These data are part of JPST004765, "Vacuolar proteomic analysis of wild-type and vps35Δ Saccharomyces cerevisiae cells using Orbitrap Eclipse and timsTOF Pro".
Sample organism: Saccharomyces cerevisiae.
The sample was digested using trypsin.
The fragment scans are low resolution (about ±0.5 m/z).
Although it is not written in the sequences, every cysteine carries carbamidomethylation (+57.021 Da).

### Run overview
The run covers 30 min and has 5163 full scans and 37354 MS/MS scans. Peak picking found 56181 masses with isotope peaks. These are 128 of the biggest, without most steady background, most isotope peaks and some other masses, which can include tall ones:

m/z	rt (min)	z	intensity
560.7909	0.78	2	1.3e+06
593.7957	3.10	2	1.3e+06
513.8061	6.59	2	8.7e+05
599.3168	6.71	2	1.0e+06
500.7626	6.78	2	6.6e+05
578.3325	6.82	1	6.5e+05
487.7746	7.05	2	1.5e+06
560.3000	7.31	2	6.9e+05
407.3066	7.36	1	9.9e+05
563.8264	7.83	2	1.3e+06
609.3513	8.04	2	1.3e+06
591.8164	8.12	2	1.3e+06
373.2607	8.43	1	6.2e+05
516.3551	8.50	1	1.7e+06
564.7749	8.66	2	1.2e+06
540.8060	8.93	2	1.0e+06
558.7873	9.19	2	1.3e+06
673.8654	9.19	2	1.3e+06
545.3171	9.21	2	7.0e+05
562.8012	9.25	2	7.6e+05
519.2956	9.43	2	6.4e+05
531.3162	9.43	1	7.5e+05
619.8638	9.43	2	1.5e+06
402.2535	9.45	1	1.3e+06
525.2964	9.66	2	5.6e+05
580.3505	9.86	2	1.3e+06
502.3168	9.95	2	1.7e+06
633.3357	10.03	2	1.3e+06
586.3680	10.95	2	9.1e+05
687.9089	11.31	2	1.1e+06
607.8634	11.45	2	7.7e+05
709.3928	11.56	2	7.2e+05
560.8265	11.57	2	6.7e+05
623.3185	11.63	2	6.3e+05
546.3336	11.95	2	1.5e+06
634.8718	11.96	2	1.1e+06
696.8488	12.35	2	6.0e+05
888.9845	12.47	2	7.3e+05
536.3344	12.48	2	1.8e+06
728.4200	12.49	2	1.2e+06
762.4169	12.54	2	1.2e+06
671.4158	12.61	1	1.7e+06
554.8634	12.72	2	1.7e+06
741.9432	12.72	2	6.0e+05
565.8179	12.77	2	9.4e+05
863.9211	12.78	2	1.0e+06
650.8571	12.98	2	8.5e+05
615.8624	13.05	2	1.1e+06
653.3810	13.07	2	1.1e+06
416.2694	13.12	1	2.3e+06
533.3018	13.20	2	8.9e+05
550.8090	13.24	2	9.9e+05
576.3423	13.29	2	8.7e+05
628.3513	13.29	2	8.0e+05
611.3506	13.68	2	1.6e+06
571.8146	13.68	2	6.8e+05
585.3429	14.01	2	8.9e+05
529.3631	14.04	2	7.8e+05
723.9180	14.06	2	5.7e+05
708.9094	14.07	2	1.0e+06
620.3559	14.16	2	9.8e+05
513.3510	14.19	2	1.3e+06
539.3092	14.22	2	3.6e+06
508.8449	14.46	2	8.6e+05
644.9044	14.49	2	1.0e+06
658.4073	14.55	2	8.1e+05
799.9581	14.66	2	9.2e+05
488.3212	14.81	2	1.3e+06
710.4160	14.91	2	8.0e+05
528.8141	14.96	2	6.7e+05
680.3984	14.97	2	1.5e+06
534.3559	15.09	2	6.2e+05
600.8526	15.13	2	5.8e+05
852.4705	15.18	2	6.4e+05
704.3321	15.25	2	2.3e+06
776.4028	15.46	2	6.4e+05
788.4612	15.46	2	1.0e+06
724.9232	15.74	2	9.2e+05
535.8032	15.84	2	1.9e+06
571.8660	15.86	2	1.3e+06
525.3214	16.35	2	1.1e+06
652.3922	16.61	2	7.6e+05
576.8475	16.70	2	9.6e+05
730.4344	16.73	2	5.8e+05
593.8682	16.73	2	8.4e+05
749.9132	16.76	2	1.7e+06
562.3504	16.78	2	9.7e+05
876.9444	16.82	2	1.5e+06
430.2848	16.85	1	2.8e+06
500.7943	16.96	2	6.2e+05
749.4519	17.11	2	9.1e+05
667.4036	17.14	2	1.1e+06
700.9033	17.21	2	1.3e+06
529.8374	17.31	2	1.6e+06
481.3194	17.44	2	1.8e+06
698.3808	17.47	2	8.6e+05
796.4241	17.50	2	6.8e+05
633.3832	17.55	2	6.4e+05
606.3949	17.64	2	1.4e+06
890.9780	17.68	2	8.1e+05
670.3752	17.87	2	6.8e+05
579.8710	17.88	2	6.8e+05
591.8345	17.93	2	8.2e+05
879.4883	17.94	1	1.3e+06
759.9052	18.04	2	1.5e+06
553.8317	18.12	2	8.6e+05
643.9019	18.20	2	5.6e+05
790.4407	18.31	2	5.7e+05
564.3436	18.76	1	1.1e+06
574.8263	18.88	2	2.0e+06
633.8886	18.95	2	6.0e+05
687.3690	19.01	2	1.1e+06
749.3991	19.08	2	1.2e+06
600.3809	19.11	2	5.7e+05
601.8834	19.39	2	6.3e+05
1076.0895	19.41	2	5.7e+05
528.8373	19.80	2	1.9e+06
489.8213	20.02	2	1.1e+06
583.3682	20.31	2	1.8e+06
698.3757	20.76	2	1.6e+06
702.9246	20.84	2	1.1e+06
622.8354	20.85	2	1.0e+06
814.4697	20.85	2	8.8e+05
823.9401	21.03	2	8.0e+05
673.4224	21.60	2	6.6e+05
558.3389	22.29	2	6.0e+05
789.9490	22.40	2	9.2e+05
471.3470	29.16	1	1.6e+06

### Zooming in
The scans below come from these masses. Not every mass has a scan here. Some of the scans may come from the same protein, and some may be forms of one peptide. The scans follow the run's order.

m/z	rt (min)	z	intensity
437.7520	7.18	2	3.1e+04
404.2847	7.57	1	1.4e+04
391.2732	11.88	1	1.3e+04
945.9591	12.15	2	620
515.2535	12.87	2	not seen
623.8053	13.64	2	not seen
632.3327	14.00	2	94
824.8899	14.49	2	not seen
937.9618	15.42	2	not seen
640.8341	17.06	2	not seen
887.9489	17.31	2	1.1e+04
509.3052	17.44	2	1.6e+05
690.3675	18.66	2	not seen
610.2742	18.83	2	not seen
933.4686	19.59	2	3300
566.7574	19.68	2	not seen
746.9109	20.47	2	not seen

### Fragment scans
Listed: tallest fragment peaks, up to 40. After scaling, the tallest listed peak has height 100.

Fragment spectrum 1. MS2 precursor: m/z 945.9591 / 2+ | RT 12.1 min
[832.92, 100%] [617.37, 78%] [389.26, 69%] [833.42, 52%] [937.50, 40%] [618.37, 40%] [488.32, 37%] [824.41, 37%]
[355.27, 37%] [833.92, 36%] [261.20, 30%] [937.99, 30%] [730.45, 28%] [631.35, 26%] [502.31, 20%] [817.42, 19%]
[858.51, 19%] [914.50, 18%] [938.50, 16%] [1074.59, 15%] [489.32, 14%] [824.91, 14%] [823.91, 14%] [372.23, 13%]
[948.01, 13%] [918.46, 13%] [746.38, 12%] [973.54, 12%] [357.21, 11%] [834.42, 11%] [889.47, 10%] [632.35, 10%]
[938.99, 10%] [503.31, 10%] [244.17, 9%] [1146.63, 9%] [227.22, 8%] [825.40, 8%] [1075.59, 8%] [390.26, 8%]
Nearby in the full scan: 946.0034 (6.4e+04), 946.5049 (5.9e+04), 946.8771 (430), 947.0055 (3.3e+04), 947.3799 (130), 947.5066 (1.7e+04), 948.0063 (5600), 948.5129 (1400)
Peaks accounted for: 261.20 -> y2 +KN, 389.26 -> y3 +Q, 488.32 -> y4 +V, 617.37 -> y5 +E, 730.45 -> y6 +I, 858.51 -> y7 +Q, 973.54 -> y8 +D, 1074.59 -> y9 +T, 832.92 -> y14^2, 889.47 -> y15^2 +I, 227.22 -> b2 +LI, 355.27 -> b3 +Q, 502.31 -> b4 +M(+15.99), 631.35 -> b5 +E, 746.38 -> b6 +D, 817.42 -> b7 +A, 918.46 -> b8 +T, 244.17 -> y2-NH3, 372.23 -> y3-NH3, 823.91 -> y14-H2O^2, 390.26 -> y3+i, 489.32 -> y4+i, 618.37 -> y5+i, 632.35 -> b5+i, 1075.59 -> y9+i
Interpretation: LIQM(+15.99)EDATDQIEVQKN
Estimated confidence: firm, 99%

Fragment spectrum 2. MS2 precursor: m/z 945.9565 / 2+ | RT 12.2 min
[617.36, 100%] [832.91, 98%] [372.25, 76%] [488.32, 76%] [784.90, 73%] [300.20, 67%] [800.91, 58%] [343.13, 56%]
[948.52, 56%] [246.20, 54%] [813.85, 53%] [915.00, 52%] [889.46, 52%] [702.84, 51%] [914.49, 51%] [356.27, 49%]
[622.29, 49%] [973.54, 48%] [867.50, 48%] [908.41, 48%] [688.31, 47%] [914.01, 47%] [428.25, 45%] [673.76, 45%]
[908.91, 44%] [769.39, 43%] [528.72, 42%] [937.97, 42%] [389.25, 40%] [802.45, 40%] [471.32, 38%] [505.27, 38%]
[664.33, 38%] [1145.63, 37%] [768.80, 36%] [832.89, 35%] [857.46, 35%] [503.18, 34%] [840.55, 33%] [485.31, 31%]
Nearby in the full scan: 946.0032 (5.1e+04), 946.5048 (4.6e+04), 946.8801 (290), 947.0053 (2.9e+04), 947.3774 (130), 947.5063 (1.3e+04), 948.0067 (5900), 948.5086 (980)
The same precursor as scan 1 and at about the same time. The peaks in common include that scan's y3, y4, y5, y8, y14^2 and y15^2.
Peaks accounted for: 389.25 -> y3 +QKN, 488.32 -> y4 +V, 617.36 -> y5 +E, 973.54 -> y8 +DQI, 1145.63 -> y10 +AT, 768.80 -> y13^2 +M(+15.99)ED, 832.91 -> y14^2 +Q, 889.46 -> y15^2 +I, 485.31 -> b4-NH3
Interpretation: LIQM(+15.99)EDATDQIEVQKN
Estimated confidence: firm, 99%

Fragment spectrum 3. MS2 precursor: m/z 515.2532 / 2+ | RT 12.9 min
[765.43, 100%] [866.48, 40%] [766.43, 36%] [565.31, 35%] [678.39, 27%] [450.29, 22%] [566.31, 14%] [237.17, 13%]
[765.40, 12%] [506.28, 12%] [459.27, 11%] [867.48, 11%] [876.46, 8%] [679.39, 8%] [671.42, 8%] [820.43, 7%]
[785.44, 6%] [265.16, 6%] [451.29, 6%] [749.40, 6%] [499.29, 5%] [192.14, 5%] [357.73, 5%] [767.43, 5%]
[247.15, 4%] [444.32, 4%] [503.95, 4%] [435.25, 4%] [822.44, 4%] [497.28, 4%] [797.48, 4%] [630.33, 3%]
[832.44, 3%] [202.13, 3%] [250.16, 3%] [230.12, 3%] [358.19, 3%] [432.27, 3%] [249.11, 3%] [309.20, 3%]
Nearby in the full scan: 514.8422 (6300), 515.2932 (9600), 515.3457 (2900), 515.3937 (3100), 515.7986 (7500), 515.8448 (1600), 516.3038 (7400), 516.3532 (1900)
Peaks accounted for: 450.29 -> y3 +QFR, 565.31 -> y4 +D, 678.39 -> y5 +I, 765.43 -> y6 +S, 866.48 -> y7 +T, 265.16 -> b2 +YT, 432.27 -> y3-H2O, 247.15 -> b2-H2O, 237.17 -> a2, 506.28 -> prec-H2O^2, 451.29 -> y3+i, 566.31 -> y4+i, 679.39 -> y5+i, 766.43 -> y6+i, 867.48 -> y7+i
Interpretation: YTSIDQFR
Estimated confidence: firm, 99%

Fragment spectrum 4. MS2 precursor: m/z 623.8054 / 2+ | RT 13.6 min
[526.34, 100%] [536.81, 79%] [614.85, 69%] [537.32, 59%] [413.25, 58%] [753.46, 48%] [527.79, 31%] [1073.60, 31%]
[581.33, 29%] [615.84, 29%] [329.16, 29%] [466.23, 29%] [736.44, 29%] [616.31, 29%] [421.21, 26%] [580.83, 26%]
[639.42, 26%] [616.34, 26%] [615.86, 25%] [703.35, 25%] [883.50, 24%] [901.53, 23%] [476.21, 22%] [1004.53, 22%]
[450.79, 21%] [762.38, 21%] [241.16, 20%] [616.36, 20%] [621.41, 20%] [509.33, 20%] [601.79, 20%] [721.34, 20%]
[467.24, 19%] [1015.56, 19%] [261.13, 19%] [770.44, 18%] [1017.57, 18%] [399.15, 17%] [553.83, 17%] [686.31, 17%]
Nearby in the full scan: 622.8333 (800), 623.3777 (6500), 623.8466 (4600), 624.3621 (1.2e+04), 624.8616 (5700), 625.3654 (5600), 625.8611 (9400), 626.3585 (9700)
Peaks accounted for: 413.25 -> y3 +HEK, 526.34 -> y4 +L, 639.42 -> y5 +L, 753.46 -> y6 +N, 450.79 -> y7^2 +F, 1015.56 -> y8 +D, 536.81 -> y9^2 +G, 721.34 -> b7, 509.33 -> y4-NH3, 621.41 -> y5-H2O, 736.44 -> y6-NH3, 883.50 -> y7-NH3, 329.16 -> b4-H2O, 476.21 -> b5-H2O, 703.35 -> b7-H2O, 466.23 -> a5, 614.85 -> prec-H2O^2
Interpretation: SSGDFNLLHEK
Estimated confidence: firm, 99%

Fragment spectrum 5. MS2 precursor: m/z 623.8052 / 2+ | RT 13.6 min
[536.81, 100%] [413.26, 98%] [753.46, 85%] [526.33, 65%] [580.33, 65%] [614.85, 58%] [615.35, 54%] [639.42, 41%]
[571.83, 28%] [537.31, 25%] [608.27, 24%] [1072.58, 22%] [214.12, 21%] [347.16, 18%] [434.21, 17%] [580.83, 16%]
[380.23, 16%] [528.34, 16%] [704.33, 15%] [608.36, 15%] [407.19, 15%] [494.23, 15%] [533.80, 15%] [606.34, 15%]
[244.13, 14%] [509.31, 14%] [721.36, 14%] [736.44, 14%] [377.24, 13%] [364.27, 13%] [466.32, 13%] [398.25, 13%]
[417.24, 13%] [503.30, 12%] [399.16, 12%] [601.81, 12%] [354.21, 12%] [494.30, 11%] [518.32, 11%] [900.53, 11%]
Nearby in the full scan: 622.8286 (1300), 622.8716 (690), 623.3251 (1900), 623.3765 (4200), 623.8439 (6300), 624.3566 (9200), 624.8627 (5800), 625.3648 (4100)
The same precursor as scan 4 and at about the same time. The peaks in common include that scan's b7, y3, y4, y5, y6 and y9^2.
Peaks accounted for: 413.26 -> y3 +HEK, 526.33 -> y4 +L, 639.42 -> y5 +L, 753.46 -> y6 +N, 377.24 -> y6^2, 900.53 -> y7 +F, 1072.58 -> y9 +GD, 536.81 -> y9^2, 580.33 -> y10^2 +S, 347.16 -> b4, 494.23 -> b5 +F, 608.27 -> b6 +N, 721.36 -> b7 +L, 509.31 -> y4-NH3, 736.44 -> y6-NH3, 214.12 -> b3-H2O, 704.33 -> b7-NH3, 614.85 -> prec-H2O^2
Interpretation: SSGDFNLLHEK
Estimated confidence: firm, 99%

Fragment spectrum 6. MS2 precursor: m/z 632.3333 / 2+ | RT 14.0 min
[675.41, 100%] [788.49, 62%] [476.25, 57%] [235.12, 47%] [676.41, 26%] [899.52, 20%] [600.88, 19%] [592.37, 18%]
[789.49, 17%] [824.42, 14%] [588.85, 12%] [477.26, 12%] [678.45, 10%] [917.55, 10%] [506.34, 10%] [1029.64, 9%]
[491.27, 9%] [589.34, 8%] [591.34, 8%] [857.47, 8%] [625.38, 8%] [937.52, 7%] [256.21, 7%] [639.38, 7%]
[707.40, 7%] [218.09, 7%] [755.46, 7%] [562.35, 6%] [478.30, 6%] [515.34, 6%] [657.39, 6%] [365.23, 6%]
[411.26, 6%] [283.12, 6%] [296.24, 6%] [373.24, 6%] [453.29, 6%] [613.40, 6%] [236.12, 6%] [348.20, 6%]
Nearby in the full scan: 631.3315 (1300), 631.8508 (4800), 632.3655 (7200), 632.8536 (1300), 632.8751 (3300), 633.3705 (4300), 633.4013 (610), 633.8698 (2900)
Peaks accounted for: 675.41 -> y6, 788.49 -> y7 +I, 1029.64 -> y9 +LQ, 515.34 -> y9^2, 588.85 -> y10^2 +M(+15.99), 235.12 -> b2 +SM(+15.99), 348.20 -> b3 +L, 476.25 -> b4 +Q, 589.34 -> b5 +I, 657.39 -> y6-H2O, 899.52 -> y8-NH3, 506.34 -> y9-H2O^2, 218.09 -> b2-NH3, 477.26 -> b4+i, 676.41 -> y6+i, 789.49 -> y7+i
Interpretation: SM(+15.99)LQIGTELQK
Estimated confidence: firm, 99%

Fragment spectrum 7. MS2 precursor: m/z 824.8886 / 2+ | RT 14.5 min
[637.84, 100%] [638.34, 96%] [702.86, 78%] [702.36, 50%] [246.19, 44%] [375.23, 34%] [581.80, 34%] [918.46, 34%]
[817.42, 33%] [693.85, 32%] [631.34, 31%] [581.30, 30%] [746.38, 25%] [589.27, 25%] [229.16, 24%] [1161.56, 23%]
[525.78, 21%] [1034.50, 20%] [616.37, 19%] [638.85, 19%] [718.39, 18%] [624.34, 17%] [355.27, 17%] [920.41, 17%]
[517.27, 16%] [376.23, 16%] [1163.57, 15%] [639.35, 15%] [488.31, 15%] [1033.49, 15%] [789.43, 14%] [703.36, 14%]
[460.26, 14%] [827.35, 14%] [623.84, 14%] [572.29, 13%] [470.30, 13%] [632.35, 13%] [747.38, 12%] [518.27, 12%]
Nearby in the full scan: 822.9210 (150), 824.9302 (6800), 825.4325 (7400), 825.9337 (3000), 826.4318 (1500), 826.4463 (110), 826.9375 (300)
Against scan 1, the neutral mass is about 242.14 Da lighter. Shared peaks include that scan's b3, b5, b6, b7 and b8. Moved by the same mass: that scan's y4 to 246.19 (y2 here), y5 to 375.23 (y3 here), y6 to 488.31 (y4 here), y7 to 616.37 (y5 here).
Peaks accounted for: 246.19 -> y2 +VQ, 375.23 -> y3 +E, 488.31 -> y4 +I, 616.37 -> y5 +Q, 355.27 -> b3 +LIQ, 631.34 -> b5 +M(+15.99)E, 746.38 -> b6 +D, 817.42 -> b7 +A, 918.46 -> b8 +T, 1033.49 -> b9 +D, 1161.56 -> b10 +Q, 229.16 -> y2-NH3, 470.30 -> y4-H2O, 718.39 -> a6, 789.43 -> a7, 632.35 -> b5+i, 747.38 -> b6+i
Interpretation: LIQM(+15.99)EDATDQIEVQ
Estimated confidence: firm, 99%

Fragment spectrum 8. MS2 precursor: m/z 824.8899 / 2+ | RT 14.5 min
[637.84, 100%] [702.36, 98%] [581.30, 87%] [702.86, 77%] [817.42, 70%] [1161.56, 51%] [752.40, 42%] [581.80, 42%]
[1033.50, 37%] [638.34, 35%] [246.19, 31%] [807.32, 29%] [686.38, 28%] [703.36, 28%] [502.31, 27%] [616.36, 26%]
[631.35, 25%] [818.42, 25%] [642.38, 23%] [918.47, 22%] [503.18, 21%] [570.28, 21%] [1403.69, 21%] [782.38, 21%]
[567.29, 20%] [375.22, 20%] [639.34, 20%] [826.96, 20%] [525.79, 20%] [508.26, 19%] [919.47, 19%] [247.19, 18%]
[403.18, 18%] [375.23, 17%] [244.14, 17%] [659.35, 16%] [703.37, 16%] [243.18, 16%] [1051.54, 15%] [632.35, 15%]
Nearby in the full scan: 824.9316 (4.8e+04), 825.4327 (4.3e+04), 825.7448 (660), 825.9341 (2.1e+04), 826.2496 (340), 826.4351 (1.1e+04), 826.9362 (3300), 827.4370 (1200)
The same precursor as scan 7 and at about the same time. Shared peaks include that scan's b5, b7, b8, b9, b10, y2, y3 and y5.
Peaks accounted for: 246.19 -> y2 +VQ, 375.22 -> y3 +E, 616.36 -> y5 +QI, 502.31 -> b4, 631.35 -> b5 +E, 817.42 -> b7 +DA, 918.47 -> b8 +T, 1033.50 -> b9 +D, 1161.56 -> b10 +Q, 1403.69 -> b12 +IE, 818.42 -> b7+i
Interpretation: LIQM(+15.99)EDATDQIEVQ
Estimated confidence: firm, 99%

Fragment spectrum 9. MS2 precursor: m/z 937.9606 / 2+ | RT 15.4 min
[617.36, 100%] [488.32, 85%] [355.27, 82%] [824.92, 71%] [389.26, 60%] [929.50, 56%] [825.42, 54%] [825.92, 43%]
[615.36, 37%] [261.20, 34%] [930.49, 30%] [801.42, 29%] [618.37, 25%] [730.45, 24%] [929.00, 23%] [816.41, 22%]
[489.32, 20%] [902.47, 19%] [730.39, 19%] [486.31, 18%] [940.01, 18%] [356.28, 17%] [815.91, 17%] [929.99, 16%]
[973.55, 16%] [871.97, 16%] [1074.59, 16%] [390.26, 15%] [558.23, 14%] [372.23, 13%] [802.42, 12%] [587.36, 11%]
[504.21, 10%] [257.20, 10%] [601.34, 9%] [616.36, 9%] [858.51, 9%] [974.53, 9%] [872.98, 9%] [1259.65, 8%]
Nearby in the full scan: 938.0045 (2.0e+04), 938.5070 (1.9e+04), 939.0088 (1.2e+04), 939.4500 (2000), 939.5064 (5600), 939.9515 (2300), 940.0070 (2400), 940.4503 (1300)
Relative to scan 2, the neutral mass is about 15.99 Da lighter. Shared peaks include that scan's y3, y4, y5 and y8. Shifted by that mass, divided by the ion's charge: scan 2's y14^2 to 824.92.
Peaks accounted for: 261.20 -> y2 +KN, 389.26 -> y3 +Q, 488.32 -> y4 +V, 617.36 -> y5 +E, 858.51 -> y7 +QI, 973.55 -> y8 +D, 1074.59 -> y9 +T, 824.92 -> y14^2, 355.27 -> b3 +LIQ, 486.31 -> b4 +M, 615.36 -> b5 +E, 801.42 -> b7 +DA, 902.47 -> b8 +T, 871.97 -> b15^2, 372.23 -> y3-NH3, 815.91 -> y14-H2O^2, 587.36 -> a5, 730.39 -> b6 or y6, 929.00 -> prec-H2O^2, 356.28 -> b3+i, 390.26 -> y3+i, 489.32 -> y4+i, 616.36 -> b5+i, 618.37 -> y5+i, 802.42 -> b7+i, 974.53 -> y8+i
Interpretation: LIQMEDATDQIEVQKN
Estimated confidence: firm, 99%

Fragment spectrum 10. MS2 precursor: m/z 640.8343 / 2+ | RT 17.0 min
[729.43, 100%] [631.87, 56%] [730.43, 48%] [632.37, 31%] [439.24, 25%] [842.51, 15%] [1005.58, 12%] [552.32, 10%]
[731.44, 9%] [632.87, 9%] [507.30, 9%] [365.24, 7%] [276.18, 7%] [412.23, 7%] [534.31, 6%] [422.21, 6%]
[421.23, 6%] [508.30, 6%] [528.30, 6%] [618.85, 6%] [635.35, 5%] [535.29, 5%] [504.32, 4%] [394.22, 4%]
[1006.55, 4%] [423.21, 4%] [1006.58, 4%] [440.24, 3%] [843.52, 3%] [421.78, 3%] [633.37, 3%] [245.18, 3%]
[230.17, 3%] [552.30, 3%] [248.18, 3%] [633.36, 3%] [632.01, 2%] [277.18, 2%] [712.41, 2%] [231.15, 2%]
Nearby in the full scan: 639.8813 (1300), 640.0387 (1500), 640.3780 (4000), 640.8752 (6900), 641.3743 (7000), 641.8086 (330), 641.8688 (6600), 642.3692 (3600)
Peaks accounted for: 504.32 -> y4, 632.37 -> y5 +Q, 729.43 -> y6 +P, 365.24 -> y6^2, 842.51 -> y7 +I, 421.78 -> y7^2, 1005.58 -> y8 +Y, 276.18 -> b2 +QF, 439.24 -> b3 +Y, 552.32 -> b4 +I, 245.18 -> y2-NH3, 712.41 -> y6-NH3, 421.23 -> b3-H2O, 422.21 -> b3-NH3, 534.31 -> b4-H2O, 248.18 -> a2, 631.87 -> prec-H2O^2, 440.24 -> b3+i, 730.43 -> y6+i, 843.52 -> y7+i, 1006.55 -> y8+i
Interpretation: QFYIPQEISR
Estimated confidence: firm, 99%

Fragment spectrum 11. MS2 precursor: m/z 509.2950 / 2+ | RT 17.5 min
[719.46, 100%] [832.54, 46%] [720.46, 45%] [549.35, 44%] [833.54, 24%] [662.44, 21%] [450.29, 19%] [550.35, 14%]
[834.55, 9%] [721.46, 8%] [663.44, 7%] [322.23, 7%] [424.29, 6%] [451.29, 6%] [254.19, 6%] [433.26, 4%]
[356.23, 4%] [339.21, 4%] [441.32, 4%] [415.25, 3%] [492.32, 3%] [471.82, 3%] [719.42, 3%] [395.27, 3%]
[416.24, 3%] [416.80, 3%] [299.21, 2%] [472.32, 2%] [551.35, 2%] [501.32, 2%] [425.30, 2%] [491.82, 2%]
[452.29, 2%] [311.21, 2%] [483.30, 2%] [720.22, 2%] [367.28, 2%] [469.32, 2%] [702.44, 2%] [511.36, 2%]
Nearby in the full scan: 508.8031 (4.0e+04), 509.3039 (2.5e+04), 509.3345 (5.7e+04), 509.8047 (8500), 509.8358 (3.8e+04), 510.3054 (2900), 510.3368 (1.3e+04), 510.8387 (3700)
Peaks accounted for: 322.23 -> y2 +FR, 450.29 -> y3 +Q, 549.35 -> y4 +V, 662.44 -> y5 +L, 719.46 -> y6 +G, 832.54 -> y7 +L, 416.80 -> y7^2, 299.21 -> b3 +GQL, 356.23 -> b4 +G, 469.32 -> b5 +L, 433.26 -> y3-NH3, 339.21 -> b4-NH3, 441.32 -> a5, 663.44 -> y5+i, 833.54 -> y7+i
Interpretation: GQLGLVQFR
Estimated confidence: firm, 99%

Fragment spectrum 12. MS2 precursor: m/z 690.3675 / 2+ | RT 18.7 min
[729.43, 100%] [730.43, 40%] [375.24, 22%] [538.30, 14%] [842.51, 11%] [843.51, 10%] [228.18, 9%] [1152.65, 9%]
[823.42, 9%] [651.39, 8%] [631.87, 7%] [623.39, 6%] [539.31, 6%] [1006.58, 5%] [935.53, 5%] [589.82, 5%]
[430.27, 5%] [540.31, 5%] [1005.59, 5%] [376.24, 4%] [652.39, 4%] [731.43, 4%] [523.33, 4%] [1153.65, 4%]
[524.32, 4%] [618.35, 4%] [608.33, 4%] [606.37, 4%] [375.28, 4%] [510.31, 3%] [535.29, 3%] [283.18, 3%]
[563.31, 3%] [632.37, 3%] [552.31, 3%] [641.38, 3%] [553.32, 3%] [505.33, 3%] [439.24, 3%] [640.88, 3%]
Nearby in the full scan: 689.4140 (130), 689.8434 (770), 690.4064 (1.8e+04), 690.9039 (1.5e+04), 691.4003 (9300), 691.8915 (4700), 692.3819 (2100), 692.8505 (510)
Compared with scan 10, the neutral mass is about 99.07 Da heavier. Recurring here: that scan's y5, y6 and y7. Shifted by that mass: scan 10's b3 to 538.30 (b4 here), b4 to 651.39 (b5 here).
Peaks accounted for: 632.37 -> y5, 729.43 -> y6 +P, 842.51 -> y7 +I, 1152.65 -> y9 +FY, 640.88 -> y10^2 +Q, 228.18 -> b2 +VQ, 538.30 -> b4 +FY, 651.39 -> b5 +I, 631.87 -> y10-H2O^2, 510.31 -> a4, 623.39 -> a5, 375.24 -> b3 or y3, 539.31 -> b4+i, 652.39 -> b5+i, 730.43 -> y6+i, 1153.65 -> y9+i
Interpretation: VQFYIPQEISR
Estimated confidence: firm, 99%

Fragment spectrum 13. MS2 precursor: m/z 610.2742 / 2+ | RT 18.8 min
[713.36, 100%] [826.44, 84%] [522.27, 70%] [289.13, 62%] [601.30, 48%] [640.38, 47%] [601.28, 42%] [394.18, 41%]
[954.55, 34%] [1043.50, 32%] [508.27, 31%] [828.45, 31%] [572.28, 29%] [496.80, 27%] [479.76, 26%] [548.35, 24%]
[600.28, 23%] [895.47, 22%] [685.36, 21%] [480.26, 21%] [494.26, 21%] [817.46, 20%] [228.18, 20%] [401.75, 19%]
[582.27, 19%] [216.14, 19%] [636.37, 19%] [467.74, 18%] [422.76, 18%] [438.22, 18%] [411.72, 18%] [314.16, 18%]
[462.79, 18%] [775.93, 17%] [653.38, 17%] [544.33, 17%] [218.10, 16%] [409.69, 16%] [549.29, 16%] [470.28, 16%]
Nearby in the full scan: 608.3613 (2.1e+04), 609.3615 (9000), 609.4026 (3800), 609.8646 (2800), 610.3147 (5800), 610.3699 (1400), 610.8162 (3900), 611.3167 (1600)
Peaks accounted for: 394.18 -> y4, 600.28 -> b5, 713.36 -> b6 +L, 826.44 -> b7 +L, 1043.50 -> b9 +CG, 522.27 -> b9^2, 216.14 -> y3-H2O, 582.27 -> b5-H2O, 572.28 -> a5, 685.36 -> a6, 601.30 -> prec-H2O^2
Interpretation: DAFEHLLCGAS
Estimated confidence: firm, 98%

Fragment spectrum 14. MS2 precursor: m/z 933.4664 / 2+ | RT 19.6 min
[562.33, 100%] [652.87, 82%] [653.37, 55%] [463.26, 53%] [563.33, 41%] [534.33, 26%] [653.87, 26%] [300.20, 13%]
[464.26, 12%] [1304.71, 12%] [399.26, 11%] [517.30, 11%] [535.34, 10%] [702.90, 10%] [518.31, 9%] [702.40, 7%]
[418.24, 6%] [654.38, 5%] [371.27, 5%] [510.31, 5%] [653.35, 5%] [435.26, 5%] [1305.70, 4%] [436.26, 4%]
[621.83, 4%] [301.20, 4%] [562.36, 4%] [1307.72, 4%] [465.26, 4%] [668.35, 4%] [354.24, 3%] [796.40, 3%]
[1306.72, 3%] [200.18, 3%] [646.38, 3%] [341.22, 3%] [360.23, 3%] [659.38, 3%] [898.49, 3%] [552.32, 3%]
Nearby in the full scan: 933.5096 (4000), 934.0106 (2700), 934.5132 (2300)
Peaks accounted for: 552.32 -> y4, 1304.71 -> y12, 652.87 -> y12^2, 702.40 -> y13^2 +V, 300.20 -> b3 +GEL, 463.26 -> b4 +Y, 562.33 -> b5 +V, 659.38 -> b6 +P, 435.26 -> a4, 534.33 -> a5 or y4-H2O, 464.26 -> b4+i, 1305.70 -> y12+i
Interpretation: GELYVPPSGSVIDDYVR
Estimated confidence: fair, 80%

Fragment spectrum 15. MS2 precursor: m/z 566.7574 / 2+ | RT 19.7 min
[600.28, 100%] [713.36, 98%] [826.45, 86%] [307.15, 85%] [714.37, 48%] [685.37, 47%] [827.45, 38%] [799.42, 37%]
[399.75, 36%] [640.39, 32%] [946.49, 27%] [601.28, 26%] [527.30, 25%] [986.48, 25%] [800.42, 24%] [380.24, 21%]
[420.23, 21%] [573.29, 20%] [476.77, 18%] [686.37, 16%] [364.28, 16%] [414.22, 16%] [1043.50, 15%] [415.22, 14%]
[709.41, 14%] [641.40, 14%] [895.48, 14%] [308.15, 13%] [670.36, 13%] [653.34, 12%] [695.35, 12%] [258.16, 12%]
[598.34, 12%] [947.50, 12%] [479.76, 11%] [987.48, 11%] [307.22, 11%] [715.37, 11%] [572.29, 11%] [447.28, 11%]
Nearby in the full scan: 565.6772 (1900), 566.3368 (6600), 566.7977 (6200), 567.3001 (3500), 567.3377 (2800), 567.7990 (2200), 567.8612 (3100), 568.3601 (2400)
Relative to scan 13, this peptide measures about 87.03 Da lighter. The peaks in common include scan 13's b5, b6, b7 and b9. Shifted by that mass: scan 13's y4 to 307.15 (y3 here).
Peaks accounted for: 307.15 -> y3 +CGA, 420.23 -> y4 +L, 670.36 -> y6 +HL, 799.42 -> y7 +E, 946.49 -> y8 +F, 600.28 -> b5, 713.36 -> b6 +L, 826.45 -> b7 +L, 986.48 -> b8 +C, 1043.50 -> b9 +G, 695.35 -> b6-H2O, 572.29 -> a5, 601.28 -> b5+i, 714.37 -> b6+i, 800.42 -> y7+i, 827.45 -> b7+i, 947.50 -> y8+i, 987.48 -> b8+i
Interpretation: DAFEHLLCGA
Estimated confidence: firm, 99%

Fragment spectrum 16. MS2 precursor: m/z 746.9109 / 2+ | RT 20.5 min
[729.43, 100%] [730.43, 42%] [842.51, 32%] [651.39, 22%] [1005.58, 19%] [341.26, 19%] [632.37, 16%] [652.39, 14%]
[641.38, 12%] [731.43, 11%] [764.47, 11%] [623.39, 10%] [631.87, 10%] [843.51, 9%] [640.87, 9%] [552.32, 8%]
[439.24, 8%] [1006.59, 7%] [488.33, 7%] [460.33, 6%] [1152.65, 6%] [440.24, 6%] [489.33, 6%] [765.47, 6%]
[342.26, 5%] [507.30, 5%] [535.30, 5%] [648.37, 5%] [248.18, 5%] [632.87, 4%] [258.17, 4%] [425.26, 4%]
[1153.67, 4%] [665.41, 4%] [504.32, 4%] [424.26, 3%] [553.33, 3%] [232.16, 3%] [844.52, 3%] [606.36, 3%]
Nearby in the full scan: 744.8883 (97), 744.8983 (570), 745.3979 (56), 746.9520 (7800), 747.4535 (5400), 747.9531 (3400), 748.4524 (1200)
Compared with scan 12, this peptide measures about 113.09 Da heavier. Shared peaks include that scan's y5, y6, y7, y9 and y10^2. Moved by the same mass: that scan's b2 to 341.26 (b3 here), b4 to 651.39 (b5 here), b5 to 764.47 (b6 here).
Peaks accounted for: 504.32 -> y4, 632.37 -> y5 +Q, 729.43 -> y6 +P, 842.51 -> y7 +I, 1005.58 -> y8 +Y, 1152.65 -> y9 +F, 640.87 -> y10^2 +Q, 341.26 -> b3 +LVQ, 488.33 -> b4 +F, 651.39 -> b5 +Y, 764.47 -> b6 +I, 631.87 -> y10-H2O^2, 460.33 -> a4, 623.39 -> a5, 730.43 -> y6+i, 765.47 -> b6+i, 1006.59 -> y8+i, 1153.67 -> y9+i
Interpretation: LVQFYIPQEISR
Estimated confidence: firm, 99%

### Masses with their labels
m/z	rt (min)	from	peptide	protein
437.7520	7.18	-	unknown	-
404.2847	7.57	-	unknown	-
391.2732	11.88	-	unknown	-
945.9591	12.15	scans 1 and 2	LIQM(+15.99)EDATDQIEVQKN	VPH1
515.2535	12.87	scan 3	YTSIDQFR	URA1
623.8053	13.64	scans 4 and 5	SSGDFNLLHEK	NPL4
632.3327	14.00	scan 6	SM(+15.99)LQIGTELQK	URA1
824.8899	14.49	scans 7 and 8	LIQM(+15.99)EDATDQIEVQ	VPH1
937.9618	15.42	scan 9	LIQMEDATDQIEVQKN	VPH1
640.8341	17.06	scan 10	QFYIPQEISR	VPH1
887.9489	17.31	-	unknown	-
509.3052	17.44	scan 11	GQLGLVQFR	VPH1
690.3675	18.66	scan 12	VQFYIPQEISR	VPH1
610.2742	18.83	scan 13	DAFEHLLCGAS	URA1
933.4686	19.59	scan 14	GELYVPPSGSVIDDYVR (uncertain)	VPH1, if the peptide is right
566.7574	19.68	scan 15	DAFEHLLCGA	URA1
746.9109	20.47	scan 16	LVQFYIPQEISR	VPH1

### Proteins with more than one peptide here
- Scans 1, 2, 7, 8, 9, 10, 11, 12 and 16: 6 peptides of V-type proton ATPase subunit a, vacuolar isoform (VPH1, P32563). These scans cover residues 16-27, 34-42 and 121-136 of its 840 residues. Scan 14 may belong here too.
- Scans 3, 6, 13 and 15: 4 peptides of Dihydroorotate dehydrogenase (fumarate) (URA1, P28272). These scans cover residues 259-279 and 301-308 of its 314 residues.